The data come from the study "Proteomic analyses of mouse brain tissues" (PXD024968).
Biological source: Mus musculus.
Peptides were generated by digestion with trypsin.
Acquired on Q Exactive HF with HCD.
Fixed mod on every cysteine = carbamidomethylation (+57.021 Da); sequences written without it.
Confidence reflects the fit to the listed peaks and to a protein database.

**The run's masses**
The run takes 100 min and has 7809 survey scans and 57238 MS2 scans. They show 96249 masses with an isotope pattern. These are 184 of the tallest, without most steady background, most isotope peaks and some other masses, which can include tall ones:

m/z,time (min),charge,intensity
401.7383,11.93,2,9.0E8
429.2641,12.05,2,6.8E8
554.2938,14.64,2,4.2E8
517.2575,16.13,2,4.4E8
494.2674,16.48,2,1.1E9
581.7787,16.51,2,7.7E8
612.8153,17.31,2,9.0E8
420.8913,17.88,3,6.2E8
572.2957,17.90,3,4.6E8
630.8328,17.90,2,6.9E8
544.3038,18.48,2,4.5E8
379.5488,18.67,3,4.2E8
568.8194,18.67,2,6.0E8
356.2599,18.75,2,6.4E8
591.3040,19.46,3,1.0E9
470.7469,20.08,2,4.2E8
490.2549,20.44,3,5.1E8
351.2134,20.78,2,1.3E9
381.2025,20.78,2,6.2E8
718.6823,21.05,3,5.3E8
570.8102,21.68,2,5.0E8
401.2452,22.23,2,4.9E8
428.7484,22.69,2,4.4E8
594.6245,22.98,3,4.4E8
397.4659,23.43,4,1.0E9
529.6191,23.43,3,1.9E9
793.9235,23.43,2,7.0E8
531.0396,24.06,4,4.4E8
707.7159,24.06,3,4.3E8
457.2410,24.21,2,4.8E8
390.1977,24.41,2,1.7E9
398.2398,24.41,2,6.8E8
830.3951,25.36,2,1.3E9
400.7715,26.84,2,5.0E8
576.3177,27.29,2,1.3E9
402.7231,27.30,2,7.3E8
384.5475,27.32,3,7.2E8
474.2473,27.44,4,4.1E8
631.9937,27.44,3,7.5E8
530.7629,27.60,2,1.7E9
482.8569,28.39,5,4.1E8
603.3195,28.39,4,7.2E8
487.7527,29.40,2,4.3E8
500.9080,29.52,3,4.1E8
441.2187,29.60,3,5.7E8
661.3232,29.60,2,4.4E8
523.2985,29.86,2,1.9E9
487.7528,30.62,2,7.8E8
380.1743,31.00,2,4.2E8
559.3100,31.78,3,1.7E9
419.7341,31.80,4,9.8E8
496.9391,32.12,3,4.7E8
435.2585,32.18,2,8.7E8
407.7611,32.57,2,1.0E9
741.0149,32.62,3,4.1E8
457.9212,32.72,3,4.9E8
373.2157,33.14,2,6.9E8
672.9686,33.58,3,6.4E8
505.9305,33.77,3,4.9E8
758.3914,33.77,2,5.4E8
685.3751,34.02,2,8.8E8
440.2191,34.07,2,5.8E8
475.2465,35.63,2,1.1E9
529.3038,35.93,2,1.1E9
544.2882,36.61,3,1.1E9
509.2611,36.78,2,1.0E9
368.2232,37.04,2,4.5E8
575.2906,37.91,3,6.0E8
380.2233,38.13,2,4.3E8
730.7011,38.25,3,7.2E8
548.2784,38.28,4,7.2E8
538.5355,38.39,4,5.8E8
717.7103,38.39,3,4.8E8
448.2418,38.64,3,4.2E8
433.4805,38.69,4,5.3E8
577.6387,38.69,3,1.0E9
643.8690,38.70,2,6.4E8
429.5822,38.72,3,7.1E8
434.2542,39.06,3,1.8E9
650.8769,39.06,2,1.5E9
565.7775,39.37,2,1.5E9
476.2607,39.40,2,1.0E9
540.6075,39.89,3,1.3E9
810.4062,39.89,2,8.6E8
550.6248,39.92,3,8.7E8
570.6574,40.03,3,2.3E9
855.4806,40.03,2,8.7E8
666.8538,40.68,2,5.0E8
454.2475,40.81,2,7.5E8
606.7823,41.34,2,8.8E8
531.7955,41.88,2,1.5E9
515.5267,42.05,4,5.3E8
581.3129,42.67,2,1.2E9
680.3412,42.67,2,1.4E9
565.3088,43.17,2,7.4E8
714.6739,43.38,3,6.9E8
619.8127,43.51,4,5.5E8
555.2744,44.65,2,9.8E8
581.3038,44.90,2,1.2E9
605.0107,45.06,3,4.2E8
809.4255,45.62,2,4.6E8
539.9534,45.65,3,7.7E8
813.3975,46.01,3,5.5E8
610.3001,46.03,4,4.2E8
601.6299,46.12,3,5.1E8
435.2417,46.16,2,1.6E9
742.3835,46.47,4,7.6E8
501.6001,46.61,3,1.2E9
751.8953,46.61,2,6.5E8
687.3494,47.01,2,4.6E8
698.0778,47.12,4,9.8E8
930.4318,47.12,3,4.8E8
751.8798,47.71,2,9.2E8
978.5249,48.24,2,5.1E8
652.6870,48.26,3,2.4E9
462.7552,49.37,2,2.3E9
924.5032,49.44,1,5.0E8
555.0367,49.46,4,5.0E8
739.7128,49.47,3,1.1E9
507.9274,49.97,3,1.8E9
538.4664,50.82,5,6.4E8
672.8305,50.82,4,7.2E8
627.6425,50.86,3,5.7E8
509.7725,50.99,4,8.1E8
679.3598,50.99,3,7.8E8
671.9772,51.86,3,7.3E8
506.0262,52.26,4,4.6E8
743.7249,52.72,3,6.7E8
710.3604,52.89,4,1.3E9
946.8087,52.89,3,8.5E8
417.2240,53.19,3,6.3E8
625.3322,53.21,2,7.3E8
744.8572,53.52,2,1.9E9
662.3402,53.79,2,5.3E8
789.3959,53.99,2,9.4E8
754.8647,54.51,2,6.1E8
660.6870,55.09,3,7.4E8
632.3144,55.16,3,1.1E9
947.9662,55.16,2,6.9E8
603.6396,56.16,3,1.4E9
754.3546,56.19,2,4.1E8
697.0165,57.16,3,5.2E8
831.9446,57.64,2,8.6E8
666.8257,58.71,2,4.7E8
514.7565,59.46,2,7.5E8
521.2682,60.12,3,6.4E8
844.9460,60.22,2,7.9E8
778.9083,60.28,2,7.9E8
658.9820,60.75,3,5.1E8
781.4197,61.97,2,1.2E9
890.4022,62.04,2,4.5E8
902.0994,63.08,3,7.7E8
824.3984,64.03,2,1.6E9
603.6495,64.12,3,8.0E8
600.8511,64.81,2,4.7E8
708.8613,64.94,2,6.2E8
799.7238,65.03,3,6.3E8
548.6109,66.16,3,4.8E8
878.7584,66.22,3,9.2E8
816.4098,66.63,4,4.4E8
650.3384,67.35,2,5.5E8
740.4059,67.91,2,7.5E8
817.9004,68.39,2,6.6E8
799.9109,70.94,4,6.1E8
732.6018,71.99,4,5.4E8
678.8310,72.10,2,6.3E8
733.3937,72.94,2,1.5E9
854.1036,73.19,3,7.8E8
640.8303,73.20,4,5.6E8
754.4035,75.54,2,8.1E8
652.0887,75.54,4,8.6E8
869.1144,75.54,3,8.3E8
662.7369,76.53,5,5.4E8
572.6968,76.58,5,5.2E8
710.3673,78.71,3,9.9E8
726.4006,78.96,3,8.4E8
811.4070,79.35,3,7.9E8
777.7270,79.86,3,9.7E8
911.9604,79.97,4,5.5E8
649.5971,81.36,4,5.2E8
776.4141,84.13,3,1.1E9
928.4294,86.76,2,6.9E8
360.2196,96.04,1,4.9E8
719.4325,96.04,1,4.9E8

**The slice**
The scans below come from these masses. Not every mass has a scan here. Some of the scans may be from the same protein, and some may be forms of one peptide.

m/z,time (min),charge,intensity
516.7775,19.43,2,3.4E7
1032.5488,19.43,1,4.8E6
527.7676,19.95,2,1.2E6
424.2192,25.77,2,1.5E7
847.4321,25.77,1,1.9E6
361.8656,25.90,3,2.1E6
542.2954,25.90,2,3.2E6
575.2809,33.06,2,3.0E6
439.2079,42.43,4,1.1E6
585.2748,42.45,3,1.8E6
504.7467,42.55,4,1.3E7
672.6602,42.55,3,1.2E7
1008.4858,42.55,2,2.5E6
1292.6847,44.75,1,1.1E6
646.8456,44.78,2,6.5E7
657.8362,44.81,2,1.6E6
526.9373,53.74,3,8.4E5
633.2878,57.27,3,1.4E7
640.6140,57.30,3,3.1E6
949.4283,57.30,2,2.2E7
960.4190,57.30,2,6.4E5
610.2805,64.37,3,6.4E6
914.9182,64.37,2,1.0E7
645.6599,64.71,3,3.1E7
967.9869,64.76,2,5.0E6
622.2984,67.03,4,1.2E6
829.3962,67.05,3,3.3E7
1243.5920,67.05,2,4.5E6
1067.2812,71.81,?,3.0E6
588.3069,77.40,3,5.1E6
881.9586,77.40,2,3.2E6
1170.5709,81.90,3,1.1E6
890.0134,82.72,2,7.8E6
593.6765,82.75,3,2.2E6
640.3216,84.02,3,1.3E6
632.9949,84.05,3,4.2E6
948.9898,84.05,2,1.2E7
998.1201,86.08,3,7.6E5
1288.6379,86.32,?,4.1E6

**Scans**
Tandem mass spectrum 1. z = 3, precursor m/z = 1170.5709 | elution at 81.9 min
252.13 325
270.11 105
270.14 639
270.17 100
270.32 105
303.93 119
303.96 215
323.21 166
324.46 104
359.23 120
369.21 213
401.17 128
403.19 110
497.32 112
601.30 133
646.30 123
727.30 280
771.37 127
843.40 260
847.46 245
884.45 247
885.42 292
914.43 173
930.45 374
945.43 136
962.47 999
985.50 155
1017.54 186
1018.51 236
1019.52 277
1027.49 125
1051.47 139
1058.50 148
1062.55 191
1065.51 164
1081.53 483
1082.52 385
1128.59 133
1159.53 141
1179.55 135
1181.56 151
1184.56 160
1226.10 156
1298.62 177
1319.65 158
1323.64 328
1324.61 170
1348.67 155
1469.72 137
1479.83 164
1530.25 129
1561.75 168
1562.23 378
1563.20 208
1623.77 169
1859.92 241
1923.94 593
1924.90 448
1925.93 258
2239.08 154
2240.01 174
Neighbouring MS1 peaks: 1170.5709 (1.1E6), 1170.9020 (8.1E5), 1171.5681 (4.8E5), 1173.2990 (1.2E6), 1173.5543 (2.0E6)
Interpretation: VTSVGEDWAILVWEPPKYDGGQPVTGYLM(+15.99)ER with an M+1 precursor
ID confidence: 0.65
Runners-up: VTSVGEDWAILVWEPPKYDGGQ(+0.98)PVTGYLM(+15.99)ER 0.20
The extra dalton could be deamidation or an isotope peak.
Source protein: Myosin-binding protein C, fast-type (Mybpc2, Q5XKE0)
Peak assignments (best match): 270.14 b3-H2O, 323.21 int PPK, 369.21 b4-H2O, 401.17 int VGED, 601.30 int PPKYD, 885.42 y7, 945.43 b9, 962.47 y17^2, 1058.50 b10, 1081.53 y9, 1226.10 y21^2, 1323.64 y12, 1561.75 y27^2, 1859.92 y17-CH4SO, 1923.94 y17, 2239.08 y19

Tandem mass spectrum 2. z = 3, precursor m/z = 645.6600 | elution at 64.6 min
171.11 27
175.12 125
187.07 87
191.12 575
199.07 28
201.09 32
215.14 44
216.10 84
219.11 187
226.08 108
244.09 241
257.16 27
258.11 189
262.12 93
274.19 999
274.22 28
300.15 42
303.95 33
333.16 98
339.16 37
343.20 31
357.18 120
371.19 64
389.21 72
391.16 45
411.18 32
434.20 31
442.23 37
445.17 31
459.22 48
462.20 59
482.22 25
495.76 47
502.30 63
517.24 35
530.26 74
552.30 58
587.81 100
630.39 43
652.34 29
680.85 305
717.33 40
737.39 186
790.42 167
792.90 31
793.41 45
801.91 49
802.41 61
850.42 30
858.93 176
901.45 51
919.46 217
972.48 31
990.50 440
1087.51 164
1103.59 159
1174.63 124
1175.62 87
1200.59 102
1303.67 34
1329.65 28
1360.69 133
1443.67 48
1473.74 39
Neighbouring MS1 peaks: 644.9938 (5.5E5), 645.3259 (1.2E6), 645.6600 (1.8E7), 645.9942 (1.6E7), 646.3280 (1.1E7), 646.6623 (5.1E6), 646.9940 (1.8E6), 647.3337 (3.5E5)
Interpretation: AFNELGEALAECKLDVR
ID confidence: 0.99
Source protein: Myosin-binding protein C, fast-type (Mybpc2, Q5XKE0)
Peak assignments: 171.11 int LG, 175.12 y1, 187.07 int GE, 191.12 a2, 201.09 int EA, 216.10 int NE-CO, 219.11 b2, 226.08 int NE-H2O, 244.09 int NE, 257.16 y2-NH3, 258.11 int GEA, 262.12 int FN, 274.19 y2, 300.15 int ELG, 333.16 b3, 339.16 int NEL-H2O, 357.18 int NEL, 371.19 int LGEA, 389.21 y3, 391.16 int FNE, 434.20 a4, 445.17 b4-NH3, 462.20 b4, 495.76 y8^2, 502.30 y4, 517.24 int CKLD, 552.30 y9^2, 587.81 y10^2, 630.39 y5, 652.34 y11^2, 680.85 y12^2, 737.39 y13^2, 790.42 y6, 792.90 y14-H2O^2, 793.41 y14-NH3^2, 801.91 y14^2, 802.41 y14^2 isotope, 850.42 y15-NH3^2, 858.93 y15^2, 901.45 y7-H2O, 919.46 y7, 972.48 y8-H2O, 990.50 y8, 1103.59 y9, 1174.63 y10, 1303.67 y11, 1360.69 y12

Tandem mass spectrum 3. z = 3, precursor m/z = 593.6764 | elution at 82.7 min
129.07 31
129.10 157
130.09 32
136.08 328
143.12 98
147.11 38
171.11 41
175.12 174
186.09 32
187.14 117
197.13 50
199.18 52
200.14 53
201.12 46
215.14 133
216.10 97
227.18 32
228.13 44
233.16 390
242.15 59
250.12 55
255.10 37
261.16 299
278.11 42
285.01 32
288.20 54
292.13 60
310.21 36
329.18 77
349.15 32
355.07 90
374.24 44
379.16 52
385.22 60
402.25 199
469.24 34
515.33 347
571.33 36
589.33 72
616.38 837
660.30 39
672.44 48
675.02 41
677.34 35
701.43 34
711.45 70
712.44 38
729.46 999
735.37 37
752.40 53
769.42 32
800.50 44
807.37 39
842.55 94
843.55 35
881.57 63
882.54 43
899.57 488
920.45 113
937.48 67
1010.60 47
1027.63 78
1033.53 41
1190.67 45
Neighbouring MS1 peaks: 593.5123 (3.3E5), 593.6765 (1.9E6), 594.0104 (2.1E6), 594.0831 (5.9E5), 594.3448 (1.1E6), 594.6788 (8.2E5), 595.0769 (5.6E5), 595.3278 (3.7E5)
Interpretation: FLITNYQGILTLNIR
ID confidence: 0.99
Source protein: Myosin-binding protein C, fast-type (Mybpc2, Q5XKE0)
Peak assignments: 136.08 immonium Y, 143.12 int GI-CO, 171.11 int GI, 175.12 y1, 186.09 int QG, 187.14 int IT-CO, 197.13 int IT-H2O, 199.18 int LI-CO, 200.14 int LN-CO, 215.14 int IT, 216.10 int TN, 227.18 int LI, 228.13 int LN, 233.16 a2, 250.12 int NY-CO, 261.16 b2, 278.11 int NY, 288.20 y2, 292.13 int YQ, 329.18 int ITN, 349.15 int YQG, 374.24 b3, 379.16 int TNY, 385.22 y3-NH3, 402.25 y3, 515.33 y4, 571.33 b5-H2O, 589.33 b5, 616.38 y5, 711.45 y6-H2O, 712.44 y6-NH3, 729.46 y6, 735.37 b6-NH3, 752.40 b6, 882.54 y8-NH3, 899.57 y8, 920.45 b8-NH3, 937.48 b8, 1010.60 y9-NH3, 1027.63 y9, 1033.53 b9-NH3

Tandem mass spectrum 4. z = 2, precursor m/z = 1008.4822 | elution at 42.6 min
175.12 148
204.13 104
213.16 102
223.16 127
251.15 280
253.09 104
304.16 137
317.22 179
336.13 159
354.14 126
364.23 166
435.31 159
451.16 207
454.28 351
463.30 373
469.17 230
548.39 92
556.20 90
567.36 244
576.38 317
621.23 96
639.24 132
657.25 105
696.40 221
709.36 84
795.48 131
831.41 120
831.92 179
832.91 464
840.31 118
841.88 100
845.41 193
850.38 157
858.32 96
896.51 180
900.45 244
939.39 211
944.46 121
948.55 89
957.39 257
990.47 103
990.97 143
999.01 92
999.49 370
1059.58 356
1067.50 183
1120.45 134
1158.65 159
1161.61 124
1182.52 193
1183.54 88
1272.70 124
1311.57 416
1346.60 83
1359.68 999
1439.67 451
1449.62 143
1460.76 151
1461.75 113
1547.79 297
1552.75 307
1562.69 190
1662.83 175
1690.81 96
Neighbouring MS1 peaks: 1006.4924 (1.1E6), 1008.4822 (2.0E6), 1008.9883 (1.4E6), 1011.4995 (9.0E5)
Interpretation: ESHDSTSNVYTVELHIGK
ID confidence: 0.90
Source protein: Myosin-binding protein C, fast-type (Mybpc2, Q5XKE0)
Peak assignments: 204.13 y2, 223.16 int LH-CO, 251.15 int LH, 253.09 int HD, 317.22 y3, 336.13 b3-H2O, 354.14 b3, 364.23 int LHI, 451.16 b4-H2O, 454.28 y4, 469.17 b4, 556.20 b5, 567.36 y5, 639.24 b6-H2O, 657.25 b6, 696.40 y6, 795.48 y7, 831.92 y15^2, 840.31 b8-H2O, 841.88 b15-NH3^2, 850.38 b15^2, 858.32 b8, 896.51 y8, 900.45 y16^2, 939.39 b9-H2O, 957.39 b9, 999.49 prec-H2O^2, 1059.58 y9, 1120.45 b10, 1158.65 y10, 1272.70 y11, 1449.62 b13, 1460.76 y13, 1547.79 y14, 1562.69 b14, 1662.83 y15

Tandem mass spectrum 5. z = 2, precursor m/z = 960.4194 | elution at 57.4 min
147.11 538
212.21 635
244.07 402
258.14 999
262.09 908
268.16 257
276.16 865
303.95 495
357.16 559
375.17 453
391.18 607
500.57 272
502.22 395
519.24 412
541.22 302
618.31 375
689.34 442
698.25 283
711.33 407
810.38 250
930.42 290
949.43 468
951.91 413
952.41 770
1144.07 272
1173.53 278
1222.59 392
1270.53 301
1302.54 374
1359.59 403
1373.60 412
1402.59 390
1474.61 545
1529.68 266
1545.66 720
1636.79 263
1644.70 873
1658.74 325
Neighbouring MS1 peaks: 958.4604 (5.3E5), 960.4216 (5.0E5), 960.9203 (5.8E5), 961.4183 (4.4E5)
Interpretation: CTLADDAAYEVAVQDEK, carrying a sodium ion in place of a proton (+21.982 Da) at an undetermined site
ID confidence: 0.90
Source protein: Myosin-binding protein C, fast-type (Mybpc2, Q5XKE0)
Peak assignments: 147.11 y1, 244.07 b2-H2O, 258.14 y2-H2O, 262.09 b2, 276.16 y2, 357.16 b3-H2O, 375.17 b3, 391.18 y3, 502.22 y4-NH3, 519.24 y4, 618.31 y5, 689.34 y6, 698.25 b6, 951.91 prec-NH3^2, 952.41 prec-NH3^2 isotope, 1222.59 y11, 1302.54 b12, 1359.59 y12, 1474.61 y13, 1529.68 b14, 1545.66 y14, 1644.70 b15, 1658.74 y15

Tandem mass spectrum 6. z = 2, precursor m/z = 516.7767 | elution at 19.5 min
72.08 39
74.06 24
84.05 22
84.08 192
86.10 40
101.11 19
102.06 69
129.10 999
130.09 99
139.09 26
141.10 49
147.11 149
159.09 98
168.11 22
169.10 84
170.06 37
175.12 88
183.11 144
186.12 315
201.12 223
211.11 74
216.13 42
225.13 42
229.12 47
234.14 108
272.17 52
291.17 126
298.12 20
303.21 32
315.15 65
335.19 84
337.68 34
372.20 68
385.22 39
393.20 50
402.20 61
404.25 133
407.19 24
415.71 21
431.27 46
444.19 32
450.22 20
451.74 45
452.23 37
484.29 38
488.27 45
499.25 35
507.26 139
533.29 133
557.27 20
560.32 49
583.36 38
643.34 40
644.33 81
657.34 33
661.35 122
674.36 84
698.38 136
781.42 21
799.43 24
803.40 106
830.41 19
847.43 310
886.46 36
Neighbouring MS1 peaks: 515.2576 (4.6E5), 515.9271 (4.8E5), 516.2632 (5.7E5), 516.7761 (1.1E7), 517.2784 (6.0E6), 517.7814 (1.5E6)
Interpretation: GKWQELGSK
ID confidence: 0.99
Source protein: Myosin-binding protein C, fast-type (Mybpc2, Q5XKE0)
Peak assignments: 84.05 immonium E-H2O, 84.08 immonium K-NH3, 86.10 immonium L/I, 101.11 immonium K, 102.06 immonium E, 129.10 y1-H2O, 130.09 y1-NH3, 147.11 y1, 159.09 immonium W, 168.11 b2-H2O, 169.10 b2-NH3, 186.12 b2, 216.13 y2-H2O, 234.14 y2, 291.17 y3, 372.20 b3, 404.25 y4, 415.71 y7-NH3^2, 444.19 int WQE, 488.27 y8^2, 533.29 y5, 557.27 int WQEL, 643.34 y6-H2O, 644.33 y6-NH3, 661.35 y6, 847.43 y7
Another precursor seems to contribute: RLDVVDTSK, charge 2, m/z 516.79; its peaks: 335.19 y3, 385.22 b3, 450.22 y4, 484.29 b4, 583.36 b5, 698.38 b6, 799.43 b7, 886.46 b8

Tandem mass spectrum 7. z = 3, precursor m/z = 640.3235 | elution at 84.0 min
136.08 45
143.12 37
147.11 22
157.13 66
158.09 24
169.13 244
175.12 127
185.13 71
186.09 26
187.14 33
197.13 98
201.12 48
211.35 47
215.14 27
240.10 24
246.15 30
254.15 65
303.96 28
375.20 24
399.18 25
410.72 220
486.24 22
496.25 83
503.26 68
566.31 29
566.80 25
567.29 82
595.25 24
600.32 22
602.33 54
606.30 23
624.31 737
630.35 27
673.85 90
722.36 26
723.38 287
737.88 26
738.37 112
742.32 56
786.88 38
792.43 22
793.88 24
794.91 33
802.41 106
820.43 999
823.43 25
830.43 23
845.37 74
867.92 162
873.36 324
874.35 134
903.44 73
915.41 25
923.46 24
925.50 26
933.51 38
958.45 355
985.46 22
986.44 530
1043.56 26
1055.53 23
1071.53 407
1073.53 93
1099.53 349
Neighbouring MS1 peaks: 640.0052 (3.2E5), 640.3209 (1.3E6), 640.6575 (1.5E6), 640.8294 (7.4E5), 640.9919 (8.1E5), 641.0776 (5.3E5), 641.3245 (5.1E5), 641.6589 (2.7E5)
Interpretation: LAMQEFMILPVGASSFR and a sodium ion in place of a proton (+21.982 Da), position not fixed by the fragments
ID confidence: 0.90
Source protein: Alpha-enolase (Eno1, P17182)
Peak assignments: 157.13 a2, 158.09 y1-NH3, 169.13 int PV-CO, 175.12 y1, 185.13 b2, 197.13 int PV, 254.15 int PVG, 410.72 y8^2, 496.25 y4, 567.29 y5, 595.25 b5, 606.30 y6-H2O, 624.31 y6, 723.38 y7, 738.37 y13^2, 742.32 b6, 793.88 y14-NH3^2, 820.43 y8, 845.37 a7, 867.92 y15^2, 873.36 b7, 903.44 y16^2, 933.51 y9, 958.45 a8, 986.44 b8, 1071.53 a9, 1099.53 b9

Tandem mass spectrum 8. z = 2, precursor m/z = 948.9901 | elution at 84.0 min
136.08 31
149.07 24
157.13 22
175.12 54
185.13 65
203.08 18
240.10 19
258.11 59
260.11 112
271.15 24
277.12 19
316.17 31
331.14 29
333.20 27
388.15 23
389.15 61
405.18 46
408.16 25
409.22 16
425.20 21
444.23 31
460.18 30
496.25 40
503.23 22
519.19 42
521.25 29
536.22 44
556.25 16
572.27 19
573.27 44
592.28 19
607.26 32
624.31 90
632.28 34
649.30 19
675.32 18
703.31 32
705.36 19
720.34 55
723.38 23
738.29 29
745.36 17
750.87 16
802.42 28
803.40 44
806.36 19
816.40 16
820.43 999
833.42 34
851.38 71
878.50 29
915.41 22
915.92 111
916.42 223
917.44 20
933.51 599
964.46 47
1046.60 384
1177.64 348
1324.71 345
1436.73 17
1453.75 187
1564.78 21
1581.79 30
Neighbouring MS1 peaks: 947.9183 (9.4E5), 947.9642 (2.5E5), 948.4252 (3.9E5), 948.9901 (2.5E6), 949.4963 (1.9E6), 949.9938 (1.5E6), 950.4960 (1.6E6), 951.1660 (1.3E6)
Compared with scan 7, this peptide measures about 21.98 Da lighter. Shared peaks include that scan's b2, y1, y4, y6, y7, y8 and y9. Shifted by that mass: scan 7's b5 to 573.27, b6 to 720.34, b7 to 851.38, b8 to 964.46.
Interpretation: LAMQEFMILPVGASSFR
ID confidence: 0.99
Source protein: Alpha-enolase (Eno1, P17182)
Peak assignments: 157.13 a2, 175.12 y1, 185.13 b2, 203.08 int AM, 240.10 int QE-H2O, 258.11 int QE, 260.11 int MQ, 277.12 int EF, 316.17 b3, 331.14 int AMQ, 389.15 int MQE, 405.18 int QEF, 408.16 int EFM, 409.22 y3, 444.23 b4, 460.18 int AMQE, 496.25 y4, 521.25 int EFMI, 536.22 int MQEF, 573.27 b5, 624.31 y6, 703.31 b6-NH3, 720.34 b6, 723.38 y7, 802.42 y8-H2O, 803.40 y8-NH3, 820.43 y8, 851.38 b7, 933.51 y9, 964.46 b8, 1046.60 y10, 1177.64 y11, 1324.71 y12, 1436.73 y13-NH3, 1453.75 y13, 1564.78 y14-NH3

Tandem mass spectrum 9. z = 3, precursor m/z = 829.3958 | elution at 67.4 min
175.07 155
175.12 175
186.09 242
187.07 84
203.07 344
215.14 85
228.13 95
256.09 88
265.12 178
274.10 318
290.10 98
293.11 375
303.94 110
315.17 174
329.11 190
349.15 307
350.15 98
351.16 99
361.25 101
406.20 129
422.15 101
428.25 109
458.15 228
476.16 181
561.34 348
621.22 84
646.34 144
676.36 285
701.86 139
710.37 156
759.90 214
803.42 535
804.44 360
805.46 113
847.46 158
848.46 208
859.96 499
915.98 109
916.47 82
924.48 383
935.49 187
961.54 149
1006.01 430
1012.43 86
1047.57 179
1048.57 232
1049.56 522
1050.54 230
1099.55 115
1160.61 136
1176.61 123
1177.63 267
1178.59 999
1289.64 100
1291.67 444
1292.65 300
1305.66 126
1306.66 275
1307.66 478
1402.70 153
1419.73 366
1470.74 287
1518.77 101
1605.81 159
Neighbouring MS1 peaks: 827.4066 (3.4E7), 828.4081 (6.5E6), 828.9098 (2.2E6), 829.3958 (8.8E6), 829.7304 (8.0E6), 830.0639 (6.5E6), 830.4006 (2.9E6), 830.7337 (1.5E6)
Interpretation: SDSGEYELSVQIENMKDTATIR
ID confidence: 0.99
Source protein: Myosin-binding protein C, fast-type (Mybpc2, Q5XKE0)
Peak assignments: 175.07 a2, 175.12 y1, 187.07 int GE, 203.07 b2, 215.14 int TI, 228.13 int VQ, 256.09 int SGE-H2O, 265.12 int EY-CO, 274.10 int SGE, 290.10 b3, 293.11 int EY, 315.17 int SVQ, 329.11 b4-H2O, 406.20 int YEL, 422.15 int EYE, 428.25 int LSVQ, 458.15 b5-H2O, 476.16 b5, 561.34 y5, 621.22 b6-H2O, 646.34 y11^2, 676.36 y6, 701.86 y12-NH3^2, 710.37 y12^2, 759.90 y13^2, 803.42 y14^2, 859.96 y15^2, 915.98 y16-NH3^2, 924.48 y16^2, 935.49 y8, 1006.01 y17^2, 1049.56 y9, 1178.59 y10, 1291.67 y11, 1402.70 y12-NH3, 1419.73 y12, 1605.81 y14

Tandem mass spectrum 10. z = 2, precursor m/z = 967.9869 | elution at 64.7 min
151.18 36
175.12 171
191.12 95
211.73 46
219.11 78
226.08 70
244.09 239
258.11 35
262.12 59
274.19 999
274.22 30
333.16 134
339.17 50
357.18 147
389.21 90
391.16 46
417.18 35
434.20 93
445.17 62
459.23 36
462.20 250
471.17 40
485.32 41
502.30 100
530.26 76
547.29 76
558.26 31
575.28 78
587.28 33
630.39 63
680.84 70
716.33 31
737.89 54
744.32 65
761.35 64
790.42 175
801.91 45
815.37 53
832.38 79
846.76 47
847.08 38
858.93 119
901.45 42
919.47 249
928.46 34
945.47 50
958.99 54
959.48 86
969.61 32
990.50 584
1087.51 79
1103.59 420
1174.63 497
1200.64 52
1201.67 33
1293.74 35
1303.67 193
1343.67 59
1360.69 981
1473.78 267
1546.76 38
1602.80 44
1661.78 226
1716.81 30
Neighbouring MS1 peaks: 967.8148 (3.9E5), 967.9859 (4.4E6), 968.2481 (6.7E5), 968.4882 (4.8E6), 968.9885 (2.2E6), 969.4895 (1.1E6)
The same neutral mass as scan 2, at another charge and at about the same time. Recurring here: scan 2's y8, y9, y10, y11, y12, y12^2, y14^2 and y15^2.
Interpretation: AFNELGEALAECKLDVR
ID confidence: 0.99
Source protein: Myosin-binding protein C, fast-type (Mybpc2, Q5XKE0)
Peak assignments: 175.12 y1, 191.12 a2, 219.11 b2, 226.08 int NE-H2O, 244.09 int NE, 258.11 int GEA, 262.12 int FN, 274.19 y2, 333.16 b3, 339.17 int NEL-H2O, 357.18 int NEL, 389.21 y3, 391.16 int FNE, 434.20 a4, 445.17 b4-NH3, 462.20 b4, 502.30 y4, 547.29 a5, 558.26 b5-NH3, 575.28 b5, 630.39 y5, 680.84 y12^2, 744.32 b7-NH3, 761.35 b7, 790.42 y6, 801.91 y14^2, 832.38 b8, 858.93 y15^2, 901.45 y7-H2O, 919.47 y7, 945.47 b9, 958.99 prec-H2O^2, 959.48 prec-NH3^2, 990.50 y8, 1103.59 y9, 1174.63 y10, 1303.67 y11, 1343.67 y12-NH3, 1360.69 y12, 1473.78 y13, 1546.76 b14, 1602.80 y14, 1661.78 b15

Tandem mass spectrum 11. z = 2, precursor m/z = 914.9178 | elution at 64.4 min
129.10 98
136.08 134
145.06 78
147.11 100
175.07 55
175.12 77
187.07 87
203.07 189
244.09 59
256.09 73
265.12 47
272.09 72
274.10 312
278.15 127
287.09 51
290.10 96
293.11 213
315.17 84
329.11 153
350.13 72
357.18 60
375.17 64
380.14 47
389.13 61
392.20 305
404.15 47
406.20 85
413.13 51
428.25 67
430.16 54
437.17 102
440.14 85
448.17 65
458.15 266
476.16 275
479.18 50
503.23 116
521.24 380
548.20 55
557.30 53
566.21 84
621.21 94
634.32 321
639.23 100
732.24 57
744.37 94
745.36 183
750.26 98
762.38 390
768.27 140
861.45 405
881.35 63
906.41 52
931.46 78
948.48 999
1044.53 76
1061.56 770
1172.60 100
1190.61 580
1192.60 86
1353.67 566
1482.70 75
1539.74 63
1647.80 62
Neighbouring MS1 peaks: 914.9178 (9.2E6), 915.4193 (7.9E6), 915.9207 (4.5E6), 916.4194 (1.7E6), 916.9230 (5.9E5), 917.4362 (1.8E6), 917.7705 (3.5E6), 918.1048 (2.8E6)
Against scan 9, the neutral mass is about 657.34 Da lighter. The peaks in common include that scan's b2, b3 and b5. Shifted by that mass: scan 9's y8 to 278.15 (y2 here), y10 to 521.24 (y4 here), y11 to 634.32 (y5 here), y12 to 762.38 (y6 here), y14 to 948.48 (y8 here).
Interpretation: SDSGEYELSVQIENMK
ID confidence: 0.99
Source protein: Myosin-binding protein C, fast-type (Mybpc2, Q5XKE0)
Peak assignments: 129.10 y1-H2O, 136.08 immonium Y, 145.06 int SG, 147.11 y1, 175.07 a2, 187.07 int GE, 203.07 b2, 244.09 int EN, 256.09 int SGE-H2O, 265.12 int EY-CO, 272.09 b3-H2O, 274.10 int SGE, 278.15 y2, 290.10 b3, 293.11 int EY, 315.17 int SVQ, 329.11 b4-H2O, 350.13 int GEY, 357.18 int IEN, 375.17 y3-NH3, 389.13 int DSGE, 392.20 y3, 406.20 int YEL, 428.25 int LSVQ, 437.17 int SGEY, 448.17 a5, 458.15 b5-H2O, 476.16 b5, 479.18 int GEYE, 503.23 y4-H2O, 521.24 y4, 621.21 b6-H2O, 634.32 y5, 639.23 b6, 744.37 y6-H2O, 745.36 y6-NH3, 750.26 b7-H2O, 762.38 y6, 768.27 b7, 861.45 y7, 881.35 b8, 931.46 y8-NH3, 948.48 y8, 1044.53 y9-NH3, 1061.56 y9, 1172.60 y10-H2O, 1190.61 y10, 1353.67 y11, 1482.70 y12, 1539.74 y13

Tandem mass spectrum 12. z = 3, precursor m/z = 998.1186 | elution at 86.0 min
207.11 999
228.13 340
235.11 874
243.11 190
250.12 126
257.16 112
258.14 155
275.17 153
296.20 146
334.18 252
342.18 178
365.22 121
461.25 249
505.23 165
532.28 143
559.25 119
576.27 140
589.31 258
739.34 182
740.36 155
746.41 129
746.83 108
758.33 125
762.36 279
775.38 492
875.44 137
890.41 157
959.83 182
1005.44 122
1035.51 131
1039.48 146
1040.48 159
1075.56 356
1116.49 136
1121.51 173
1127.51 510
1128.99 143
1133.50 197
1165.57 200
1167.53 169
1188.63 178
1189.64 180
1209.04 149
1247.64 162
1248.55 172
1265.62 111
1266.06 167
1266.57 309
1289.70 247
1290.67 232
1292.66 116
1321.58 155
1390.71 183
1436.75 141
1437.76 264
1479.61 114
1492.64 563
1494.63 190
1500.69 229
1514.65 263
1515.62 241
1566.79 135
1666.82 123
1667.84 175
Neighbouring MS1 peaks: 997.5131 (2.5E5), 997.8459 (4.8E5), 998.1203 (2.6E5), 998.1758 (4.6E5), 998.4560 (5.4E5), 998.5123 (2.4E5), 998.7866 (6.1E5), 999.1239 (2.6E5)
Interpretation: SFVQNYPVVSIEDPFDQDDWGAWQK with a sodium ion in place of a proton (+21.982 Da); the site is not settled
ID confidence: 0.90
Source protein: Alpha-enolase (Eno1, P17182)
Peak assignments: 207.11 a2, 228.13 int VQ, 235.11 b2, 243.11 int QN, 257.16 y2-H2O, 258.14 y2-NH3, 275.17 y2, 296.20 int PVV, 334.18 b3, 342.18 int VQN, 461.25 y3, 532.28 y4, 559.25 b5-NH3, 576.27 b5, 589.31 y5, 739.34 b6, 746.83 y12^2, 775.38 y6, 890.41 y7, 1005.44 y8, 1127.51 y19^2, 1133.50 y9, 1209.04 y20^2, 1266.06 y21^2, 1266.57 y21^2 isotope, 1321.58 y22-NH3^2, 1492.64 y12, 1500.69 b13

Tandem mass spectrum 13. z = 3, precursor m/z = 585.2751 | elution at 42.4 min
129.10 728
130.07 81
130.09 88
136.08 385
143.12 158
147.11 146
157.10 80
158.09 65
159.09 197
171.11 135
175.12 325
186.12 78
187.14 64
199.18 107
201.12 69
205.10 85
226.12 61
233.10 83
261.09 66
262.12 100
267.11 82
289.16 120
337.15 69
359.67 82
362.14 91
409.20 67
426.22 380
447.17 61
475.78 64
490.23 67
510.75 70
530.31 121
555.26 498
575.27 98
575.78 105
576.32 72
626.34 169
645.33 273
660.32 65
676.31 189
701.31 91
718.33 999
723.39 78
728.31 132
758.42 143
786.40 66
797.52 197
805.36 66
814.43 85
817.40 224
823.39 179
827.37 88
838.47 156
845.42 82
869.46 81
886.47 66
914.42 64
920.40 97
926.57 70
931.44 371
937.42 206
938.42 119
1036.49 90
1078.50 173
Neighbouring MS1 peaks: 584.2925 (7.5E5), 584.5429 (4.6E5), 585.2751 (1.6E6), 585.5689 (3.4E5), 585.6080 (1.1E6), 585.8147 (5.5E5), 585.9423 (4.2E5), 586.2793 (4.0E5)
Interpretation: KTMEWFNVYEHNR
ID confidence: 0.99
Source protein: Myosin-binding protein C, fast-type (Mybpc2, Q5XKE0)
Peak assignments: 136.08 immonium Y, 158.09 y1-NH3, 159.09 immonium W, 175.12 y1, 205.10 y3-NH3^2, 233.10 int TM, 261.09 int ME, 262.12 int FN, 267.11 int EH, 289.16 y2, 359.67 y5^2, 362.14 int TME, 409.20 y6^2, 426.22 y3, 447.17 int MEW, 490.23 b4, 555.26 y4, 676.31 b5, 718.33 y5, 805.36 b6-H2O, 817.40 y6, 823.39 b6, 914.42 y7-NH3, 920.40 b7-NH3, 931.44 y7, 937.42 b7, 1036.49 b8, 1078.50 y8

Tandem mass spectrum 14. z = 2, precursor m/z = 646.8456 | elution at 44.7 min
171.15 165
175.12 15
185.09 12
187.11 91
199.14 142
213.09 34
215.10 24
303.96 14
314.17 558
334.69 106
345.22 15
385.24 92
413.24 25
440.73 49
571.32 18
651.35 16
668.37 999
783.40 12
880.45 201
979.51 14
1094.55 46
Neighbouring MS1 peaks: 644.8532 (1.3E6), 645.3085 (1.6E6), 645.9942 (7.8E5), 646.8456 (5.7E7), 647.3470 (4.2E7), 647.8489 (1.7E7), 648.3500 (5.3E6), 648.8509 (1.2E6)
Interpretation: VVDVPDPPEAVR
ID confidence: 0.99
Source protein: Myosin-binding protein C, fast-type (Mybpc2, Q5XKE0)
Peak assignments: 171.15 a2, 175.12 y1, 185.09 int PD-CO, 187.11 int VD-CO, 199.14 b2, 213.09 int PD, 215.10 int VD, 314.17 b3, 334.69 y6^2, 345.22 y3, 385.24 a4, 413.24 b4, 440.73 y8^2, 571.32 y5, 651.35 y6-NH3, 668.37 y6, 783.40 y7, 880.45 y8, 979.51 y9, 1094.55 y10

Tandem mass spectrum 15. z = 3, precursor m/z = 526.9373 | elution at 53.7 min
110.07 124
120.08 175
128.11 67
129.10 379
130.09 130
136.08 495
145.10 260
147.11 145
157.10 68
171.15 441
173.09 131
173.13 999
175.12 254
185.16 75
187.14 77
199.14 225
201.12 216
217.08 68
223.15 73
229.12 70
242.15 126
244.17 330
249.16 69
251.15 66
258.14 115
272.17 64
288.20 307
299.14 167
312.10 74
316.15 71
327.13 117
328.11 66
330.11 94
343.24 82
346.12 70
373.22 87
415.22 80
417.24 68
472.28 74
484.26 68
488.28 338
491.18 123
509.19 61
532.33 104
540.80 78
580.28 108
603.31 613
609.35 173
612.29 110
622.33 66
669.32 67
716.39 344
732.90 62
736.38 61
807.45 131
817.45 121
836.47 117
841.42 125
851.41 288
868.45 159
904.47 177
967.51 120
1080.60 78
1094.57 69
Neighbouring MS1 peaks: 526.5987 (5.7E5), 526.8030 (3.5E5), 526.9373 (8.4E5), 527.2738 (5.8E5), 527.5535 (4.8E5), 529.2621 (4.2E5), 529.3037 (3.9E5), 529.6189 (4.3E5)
Interpretation: TAYYLMNIHVTPR
ID confidence: 0.90
Source protein: 6-phosphofructo-2-kinase/fructose-2,6-bisphosphatase 1 (Pfkfb1, P70266)
Peak assignments: 110.07 immonium H, 136.08 immonium Y, 145.10 a2, 173.09 b2, 175.12 y1, 272.17 y2, 373.22 y3, 472.28 y4, 484.26 y8^2, 540.80 y9^2, 609.35 y5, 622.33 y10^2, 836.47 y7, 967.51 y8, 1080.60 y9
Another precursor seems to contribute: VVESMQSTLDAEIR, charge 3, m/z 526.60; its peaks: 199.14 b2, 288.20 y2, 415.22 b4, 417.24 y3, 488.28 y4, 603.31 y5, 716.39 y6, 904.47 y8

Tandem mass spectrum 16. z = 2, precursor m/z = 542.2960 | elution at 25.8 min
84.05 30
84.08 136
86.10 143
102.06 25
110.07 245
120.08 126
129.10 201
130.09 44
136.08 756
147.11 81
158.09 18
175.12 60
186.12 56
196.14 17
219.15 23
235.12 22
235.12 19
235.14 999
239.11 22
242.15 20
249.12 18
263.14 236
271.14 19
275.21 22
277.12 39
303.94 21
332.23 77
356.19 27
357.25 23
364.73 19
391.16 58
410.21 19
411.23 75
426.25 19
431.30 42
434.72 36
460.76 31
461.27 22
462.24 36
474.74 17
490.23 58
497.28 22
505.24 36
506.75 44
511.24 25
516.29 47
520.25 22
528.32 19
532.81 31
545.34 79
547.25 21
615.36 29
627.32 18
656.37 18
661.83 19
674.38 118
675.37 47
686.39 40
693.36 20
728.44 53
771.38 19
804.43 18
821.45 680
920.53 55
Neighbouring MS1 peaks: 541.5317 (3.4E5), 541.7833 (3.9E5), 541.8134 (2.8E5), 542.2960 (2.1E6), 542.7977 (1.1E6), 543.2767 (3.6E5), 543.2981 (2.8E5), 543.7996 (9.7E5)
Interpretation: YVFENVGKK
ID confidence: 0.99
Source protein: Myosin-binding protein C, fast-type (Mybpc2, Q5XKE0)
Peak assignments: 84.05 immonium E-H2O, 84.08 immonium K-NH3, 102.06 immonium E, 120.08 immonium F, 129.10 y1-H2O, 130.09 y1-NH3, 136.08 immonium Y, 147.11 y1, 186.12 int GK, 235.14 a2, 249.12 int FE-CO, 263.14 b2, 271.14 int NVG, 275.21 y2, 277.12 int FE, 332.23 y3, 410.21 b3, 411.23 y7^2, 431.30 y4, 460.76 y8^2, 490.23 int VFEN, 528.32 y5-NH3, 545.34 y5, 656.37 y6-H2O, 674.38 y6, 804.43 y7-NH3, 821.45 y7, 920.53 y8

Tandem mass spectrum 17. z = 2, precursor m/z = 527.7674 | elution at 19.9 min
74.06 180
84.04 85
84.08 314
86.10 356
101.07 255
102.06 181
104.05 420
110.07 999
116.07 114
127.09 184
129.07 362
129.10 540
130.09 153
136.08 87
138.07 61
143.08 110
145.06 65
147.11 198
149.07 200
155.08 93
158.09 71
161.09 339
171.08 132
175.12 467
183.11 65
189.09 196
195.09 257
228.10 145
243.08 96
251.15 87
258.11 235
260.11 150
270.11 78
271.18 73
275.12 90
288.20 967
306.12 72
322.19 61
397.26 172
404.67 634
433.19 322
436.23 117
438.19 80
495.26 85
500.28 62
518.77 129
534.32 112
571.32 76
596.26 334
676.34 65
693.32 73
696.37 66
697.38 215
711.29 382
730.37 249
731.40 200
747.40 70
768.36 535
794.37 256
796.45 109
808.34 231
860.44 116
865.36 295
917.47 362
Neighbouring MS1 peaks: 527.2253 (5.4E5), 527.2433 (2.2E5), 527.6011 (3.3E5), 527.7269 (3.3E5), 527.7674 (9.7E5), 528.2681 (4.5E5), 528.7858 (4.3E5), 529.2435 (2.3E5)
Interpretation: HGESELNLR
ID confidence: 0.99
Source protein: 6-phosphofructo-2-kinase/fructose-2,6-bisphosphatase 1 (Pfkfb1, P70266)
Peak assignments: 84.04 immonium E-H2O, 86.10 immonium L/I, 102.06 immonium E, 110.07 immonium H, 158.09 y1-NH3, 175.12 y1, 195.09 b2, 271.18 y2-NH3, 288.20 y2, 306.12 b3-H2O, 518.77 prec-H2O^2, 731.40 y6, 860.44 y7, 917.47 y8
Another precursor seems to contribute: TSGPDCNFR, charge 2, m/z 527.22; its peaks: 189.09 b2, 322.19 y2, 436.23 y3, 596.26 y4, 711.29 y5, 808.34 y6, 865.36 y7

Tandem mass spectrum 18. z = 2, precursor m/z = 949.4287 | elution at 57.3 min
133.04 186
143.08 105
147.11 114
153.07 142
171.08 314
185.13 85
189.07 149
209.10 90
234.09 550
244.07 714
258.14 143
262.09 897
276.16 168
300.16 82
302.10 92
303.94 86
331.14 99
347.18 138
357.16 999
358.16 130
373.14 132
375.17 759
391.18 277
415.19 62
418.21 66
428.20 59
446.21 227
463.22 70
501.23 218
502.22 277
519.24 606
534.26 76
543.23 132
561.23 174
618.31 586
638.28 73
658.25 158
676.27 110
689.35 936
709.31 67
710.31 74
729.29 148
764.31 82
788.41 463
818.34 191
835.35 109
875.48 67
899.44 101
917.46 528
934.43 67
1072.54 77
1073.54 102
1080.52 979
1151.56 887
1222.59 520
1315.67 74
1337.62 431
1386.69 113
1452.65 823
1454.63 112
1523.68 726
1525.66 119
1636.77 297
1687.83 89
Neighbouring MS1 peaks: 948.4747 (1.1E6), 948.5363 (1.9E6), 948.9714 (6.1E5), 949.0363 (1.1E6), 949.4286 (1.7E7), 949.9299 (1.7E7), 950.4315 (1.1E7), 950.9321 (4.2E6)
Compared with scan 5, the neutral mass is about 21.98 Da lighter. Recurring here: scan 5's b3, y1, y2, y3, y4, y5, y6 and y11. Shifted by that mass: scan 5's b6 to 676.27, y12 to 1337.62, y13 to 1452.65, y14 to 1523.68, y15 to 1636.77.
Interpretation: CTLADDAAYEVAVQDEK
ID confidence: 0.99
Source protein: Myosin-binding protein C, fast-type (Mybpc2, Q5XKE0)
Peak assignments: 133.04 a1, 143.08 int AA, 147.11 y1, 185.13 int LA, 234.09 a2, 244.07 b2-H2O, 258.14 y2-H2O, 262.09 b2, 276.16 y2, 300.16 int LAD, 302.10 int ADD, 347.18 a3, 357.16 b3-H2O, 373.14 int QDE, 375.17 b3, 391.18 y3, 418.21 a4, 428.20 b4-H2O, 446.21 b4, 463.22 int AYEV, 501.23 y4-H2O, 502.22 y4-NH3, 519.24 y4, 543.23 b5-H2O, 561.23 b5, 618.31 y5, 658.25 b6-H2O, 676.27 b6, 689.35 y6, 729.29 b7-H2O, 788.41 y7, 818.34 b8, 917.46 y8, 1080.52 y9, 1151.56 y10, 1222.59 y11, 1337.62 y12, 1452.65 y13, 1523.68 y14, 1636.77 y15

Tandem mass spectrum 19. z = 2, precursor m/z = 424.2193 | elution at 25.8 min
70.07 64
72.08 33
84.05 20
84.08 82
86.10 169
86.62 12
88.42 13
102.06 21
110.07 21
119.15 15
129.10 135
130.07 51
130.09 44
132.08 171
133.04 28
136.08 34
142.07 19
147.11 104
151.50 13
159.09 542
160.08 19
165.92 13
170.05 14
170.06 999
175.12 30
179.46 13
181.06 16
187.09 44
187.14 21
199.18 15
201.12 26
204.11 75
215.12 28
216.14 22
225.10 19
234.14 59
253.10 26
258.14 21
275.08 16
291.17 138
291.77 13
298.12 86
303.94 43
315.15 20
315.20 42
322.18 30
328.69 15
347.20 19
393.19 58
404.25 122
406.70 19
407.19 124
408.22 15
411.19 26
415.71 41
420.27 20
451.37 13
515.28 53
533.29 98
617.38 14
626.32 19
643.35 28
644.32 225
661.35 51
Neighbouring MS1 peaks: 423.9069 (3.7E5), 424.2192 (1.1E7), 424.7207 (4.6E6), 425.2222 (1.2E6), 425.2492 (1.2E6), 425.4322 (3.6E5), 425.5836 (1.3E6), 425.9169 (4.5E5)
Compared with scan 6, this peptide measures about 185.11 Da lighter. Shared peaks include that scan's y1, y2, y3, y4, y5 and y6.
Interpretation: WQELGSK
ID confidence: 0.99
Source protein: Myosin-binding protein C, fast-type (Mybpc2, Q5XKE0)
Peak assignments: 84.05 immonium E-H2O, 84.08 immonium K-NH3, 86.10 immonium L/I, 102.06 immonium E, 129.10 y1-H2O, 130.09 y1-NH3, 147.11 y1, 159.09 immonium W, 216.14 y2-H2O, 234.14 y2, 258.14 y5-H2O^2, 291.17 y3, 298.12 b2-NH3, 315.15 b2, 322.18 y6-H2O^2, 404.25 y4, 415.71 prec-NH3^2, 515.28 y5-H2O, 533.29 y5, 643.35 y6-H2O, 644.32 y6-NH3, 661.35 y6

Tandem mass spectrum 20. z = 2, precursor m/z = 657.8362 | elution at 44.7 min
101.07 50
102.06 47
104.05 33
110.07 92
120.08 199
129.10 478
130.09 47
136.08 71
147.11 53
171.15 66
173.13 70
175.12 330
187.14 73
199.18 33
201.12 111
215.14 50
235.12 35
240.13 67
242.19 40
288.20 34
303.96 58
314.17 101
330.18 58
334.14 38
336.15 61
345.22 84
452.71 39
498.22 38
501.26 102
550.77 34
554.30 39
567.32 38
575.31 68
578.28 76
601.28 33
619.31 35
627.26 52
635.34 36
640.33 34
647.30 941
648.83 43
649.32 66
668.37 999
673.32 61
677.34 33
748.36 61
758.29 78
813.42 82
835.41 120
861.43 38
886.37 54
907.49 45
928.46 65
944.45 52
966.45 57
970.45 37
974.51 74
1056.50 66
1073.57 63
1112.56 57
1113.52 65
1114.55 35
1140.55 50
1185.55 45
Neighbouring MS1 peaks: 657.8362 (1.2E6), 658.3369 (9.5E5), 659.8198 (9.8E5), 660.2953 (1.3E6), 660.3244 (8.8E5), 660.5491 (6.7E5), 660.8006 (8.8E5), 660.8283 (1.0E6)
Interpretation: no reliable match

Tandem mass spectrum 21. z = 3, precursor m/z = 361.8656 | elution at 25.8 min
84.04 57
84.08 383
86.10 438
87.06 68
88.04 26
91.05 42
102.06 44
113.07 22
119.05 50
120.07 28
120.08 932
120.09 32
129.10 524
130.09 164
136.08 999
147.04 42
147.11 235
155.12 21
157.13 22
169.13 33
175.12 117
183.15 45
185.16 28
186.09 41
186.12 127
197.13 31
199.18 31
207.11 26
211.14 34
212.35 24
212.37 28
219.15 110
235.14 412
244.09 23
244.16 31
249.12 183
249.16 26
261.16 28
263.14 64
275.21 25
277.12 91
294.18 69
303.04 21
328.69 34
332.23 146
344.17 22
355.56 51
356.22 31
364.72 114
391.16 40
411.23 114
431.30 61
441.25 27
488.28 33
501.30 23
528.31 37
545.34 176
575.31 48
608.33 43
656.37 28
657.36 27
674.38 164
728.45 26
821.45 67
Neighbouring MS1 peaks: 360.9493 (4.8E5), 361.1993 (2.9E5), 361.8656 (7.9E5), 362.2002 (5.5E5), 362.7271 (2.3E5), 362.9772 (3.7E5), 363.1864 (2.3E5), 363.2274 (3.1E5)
The same neutral mass as scan 16, at another charge and at about the same time. Shared peaks include that scan's y1, y2, y3, y4, y5, y6, y7 and y7^2.
Interpretation: YVFENVGKK
ID confidence: 0.99
Source protein: Myosin-binding protein C, fast-type (Mybpc2, Q5XKE0)
Peak assignments: 84.04 immonium E-H2O, 84.08 immonium K-NH3, 87.06 immonium N, 102.06 immonium E, 120.08 immonium F, 129.10 y1-H2O, 130.09 y1-NH3, 136.08 immonium Y, 147.11 y1, 186.12 int GK, 235.14 a2, 244.09 int EN, 249.12 int FE-CO, 263.14 b2, 275.21 y2, 277.12 int FE, 328.69 y6-H2O^2, 332.23 y3, 391.16 int FEN, 411.23 y7^2, 431.30 y4, 528.31 y5-NH3, 545.34 y5, 656.37 y6-H2O, 657.36 y6-NH3, 674.38 y6, 821.45 y7

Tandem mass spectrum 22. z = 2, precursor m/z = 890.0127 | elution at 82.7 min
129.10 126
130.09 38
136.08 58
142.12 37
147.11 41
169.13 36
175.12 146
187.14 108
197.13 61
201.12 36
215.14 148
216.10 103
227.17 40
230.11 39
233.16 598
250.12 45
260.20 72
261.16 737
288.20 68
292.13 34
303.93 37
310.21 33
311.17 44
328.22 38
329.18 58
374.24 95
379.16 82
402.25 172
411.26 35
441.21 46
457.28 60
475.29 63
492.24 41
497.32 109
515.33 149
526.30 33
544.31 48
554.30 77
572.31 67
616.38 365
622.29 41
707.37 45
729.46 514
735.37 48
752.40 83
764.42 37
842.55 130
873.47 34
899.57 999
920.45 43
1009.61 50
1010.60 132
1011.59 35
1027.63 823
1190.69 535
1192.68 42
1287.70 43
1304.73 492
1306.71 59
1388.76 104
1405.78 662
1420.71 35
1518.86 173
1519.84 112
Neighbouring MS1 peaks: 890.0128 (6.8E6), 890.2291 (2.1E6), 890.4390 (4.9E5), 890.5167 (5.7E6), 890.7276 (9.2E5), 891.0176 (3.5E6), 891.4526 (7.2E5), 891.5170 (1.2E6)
Same neutral mass as scan 3, at another charge and at about the same time. The peaks in common include that scan's y1, y2, y3, y4, y5, y6, y8 and y9.
Interpretation: FLITNYQGILTLNIR
ID confidence: 0.99
Source protein: Myosin-binding protein C, fast-type (Mybpc2, Q5XKE0)
Peak assignments: 136.08 immonium Y, 175.12 y1, 187.14 int IT-CO, 197.13 int IT-H2O, 215.14 int IT, 216.10 int TN, 227.17 int LI, 233.16 a2, 261.16 b2, 288.20 y2, 292.13 int YQ, 310.21 int LIT-H2O, 311.17 int ITN-H2O, 328.22 int LIT, 329.18 int ITN, 374.24 b3, 379.16 int TNY, 402.25 y3, 457.28 b4-H2O, 475.29 b4, 492.24 int ITNY, 497.32 y4-H2O, 515.33 y4, 572.31 b5-NH3, 616.38 y5, 729.46 y6, 735.37 b6-NH3, 752.40 b6, 842.55 y7, 899.57 y8, 920.45 b8-NH3, 1009.61 y9-H2O, 1010.60 y9-NH3, 1027.63 y9, 1190.69 y10, 1287.70 y11-NH3, 1304.73 y11, 1388.76 y12-NH3, 1405.78 y12, 1518.86 y13

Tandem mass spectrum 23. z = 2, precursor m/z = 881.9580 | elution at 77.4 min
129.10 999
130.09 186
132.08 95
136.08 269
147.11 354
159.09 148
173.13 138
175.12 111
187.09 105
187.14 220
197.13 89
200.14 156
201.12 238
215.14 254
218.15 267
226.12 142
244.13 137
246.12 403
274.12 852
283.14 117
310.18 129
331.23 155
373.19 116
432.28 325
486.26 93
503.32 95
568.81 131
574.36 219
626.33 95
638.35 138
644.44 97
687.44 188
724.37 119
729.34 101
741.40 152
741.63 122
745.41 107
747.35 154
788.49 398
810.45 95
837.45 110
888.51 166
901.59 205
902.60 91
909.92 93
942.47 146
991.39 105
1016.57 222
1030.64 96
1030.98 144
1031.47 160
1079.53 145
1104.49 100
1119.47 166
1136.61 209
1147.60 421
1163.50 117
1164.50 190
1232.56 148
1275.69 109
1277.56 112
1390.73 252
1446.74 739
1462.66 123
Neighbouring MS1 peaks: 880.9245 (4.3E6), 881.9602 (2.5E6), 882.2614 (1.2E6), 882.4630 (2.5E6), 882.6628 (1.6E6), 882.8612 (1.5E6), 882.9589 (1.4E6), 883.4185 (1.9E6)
Interpretation: SWVDKMQEDLVTLAK
ID confidence: 0.99
Source protein: Voltage-dependent calcium channel subunit alpha-2/delta-1 (Cacna2d1, O08532)
Peak assignments: 129.10 y1-H2O, 130.09 y1-NH3, 147.11 y1, 159.09 immonium W, 187.14 int TL-CO, 197.13 int TL-H2O, 200.14 y2-H2O, 201.12 y2-NH3, 215.14 int TL, 218.15 y2, 244.13 int DK, 246.12 a2, 274.12 b2, 331.23 y3, 373.19 b3, 432.28 y4, 638.35 y11^2, 644.44 y6, 729.34 b6-H2O, 745.41 y13^2, 747.35 b6, 888.51 y8, 1016.57 y9, 1119.47 b9, 1147.60 y10, 1232.56 b10, 1275.69 y11, 1390.73 y12

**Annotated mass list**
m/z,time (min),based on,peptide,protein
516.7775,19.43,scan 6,GKWQELGSK,Mybpc2
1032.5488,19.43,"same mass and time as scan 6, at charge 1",GKWQELGSK,Mybpc2
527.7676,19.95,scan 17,HGESELNLR,Pfkfb1
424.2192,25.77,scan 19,WQELGSK,Mybpc2
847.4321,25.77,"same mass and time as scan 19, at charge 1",WQELGSK,Mybpc2
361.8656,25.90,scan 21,YVFENVGKK,Mybpc2
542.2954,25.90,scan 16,YVFENVGKK,Mybpc2
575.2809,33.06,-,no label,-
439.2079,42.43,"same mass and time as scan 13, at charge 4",KTMEWFNVYEHNR,Mybpc2
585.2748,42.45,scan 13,KTMEWFNVYEHNR,Mybpc2
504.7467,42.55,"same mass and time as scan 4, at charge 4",ESHDSTSNVYTVELHIGK,Mybpc2
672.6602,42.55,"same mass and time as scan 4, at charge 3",ESHDSTSNVYTVELHIGK,Mybpc2
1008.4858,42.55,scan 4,ESHDSTSNVYTVELHIGK,Mybpc2
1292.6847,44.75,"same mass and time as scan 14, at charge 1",VVDVPDPPEAVR,Mybpc2
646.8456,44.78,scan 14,VVDVPDPPEAVR,Mybpc2
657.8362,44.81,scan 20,no label,-
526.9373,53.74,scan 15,TAYYLMNIHVTPR,Pfkfb1
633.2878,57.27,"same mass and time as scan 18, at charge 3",CTLADDAAYEVAVQDEK,Mybpc2
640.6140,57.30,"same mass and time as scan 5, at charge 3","CTLADDAAYEVAVQDEK, carrying a sodium ion in place of a proton (+21.982 Da) at an undetermined site",Mybpc2
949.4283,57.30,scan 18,CTLADDAAYEVAVQDEK,Mybpc2
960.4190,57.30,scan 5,CTLADDAAYEVAVQDEK with a sodium ion in place of a proton (+21.982 Da); the site is not settled,Mybpc2
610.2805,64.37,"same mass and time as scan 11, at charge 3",SDSGEYELSVQIENMK,Mybpc2
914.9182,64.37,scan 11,SDSGEYELSVQIENMK,Mybpc2
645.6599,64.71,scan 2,AFNELGEALAECKLDVR,Mybpc2
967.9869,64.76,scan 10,AFNELGEALAECKLDVR,Mybpc2
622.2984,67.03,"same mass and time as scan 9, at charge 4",SDSGEYELSVQIENMKDTATIR,Mybpc2
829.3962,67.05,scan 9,SDSGEYELSVQIENMKDTATIR,Mybpc2
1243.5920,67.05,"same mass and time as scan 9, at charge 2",SDSGEYELSVQIENMKDTATIR,Mybpc2
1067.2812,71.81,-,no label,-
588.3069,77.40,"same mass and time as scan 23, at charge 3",SWVDKMQEDLVTLAK,Cacna2d1
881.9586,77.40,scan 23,SWVDKMQEDLVTLAK,Cacna2d1
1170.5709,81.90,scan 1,VTSVGEDWAILVWEPPKYDGGQPVTGYLM(+15.99)ER with an M+1 precursor (uncertain),Mybpc2
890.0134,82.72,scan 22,FLITNYQGILTLNIR,Mybpc2
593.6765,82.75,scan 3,FLITNYQGILTLNIR,Mybpc2
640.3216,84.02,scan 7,"LAMQEFMILPVGASSFR plus a sodium ion in place of a proton (+21.982 Da), site not determined",Eno1
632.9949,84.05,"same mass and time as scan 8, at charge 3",LAMQEFMILPVGASSFR,Eno1
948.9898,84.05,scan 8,LAMQEFMILPVGASSFR,Eno1
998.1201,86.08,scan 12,SFVQNYPVVSIEDPFDQDDWGAWQK + a sodium ion in place of a proton (+21.982 Da) (site open),Eno1
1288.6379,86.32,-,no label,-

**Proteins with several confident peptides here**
- Scans 1, 2, 3, 4, 5, 6, 9, 10, 11, 13, 14, 16, 18, 19, 21 and 22: 12 peptides of Myosin-binding protein C, fast-type (Mybpc2, Q5XKE0). These scans cover residues 87-95, 104-121, 297-305, 313-329, 630-672, 900-921, 970-982, 1089-1103 and 1117-1133 of its 1136 residues.
- Scans 7, 8 and 12: 2 peptides of Alpha-enolase (Eno1, P17182). These scans cover residues 163-179 and 282-306 of its 434 residues.
- Scans 15 and 17: 2 peptides of 6-phosphofructo-2-kinase/fructose-2,6-bisphosphatase 1 (Pfkfb1, P70266). These scans cover residues 240-252 and 259-267 of its 471 residues.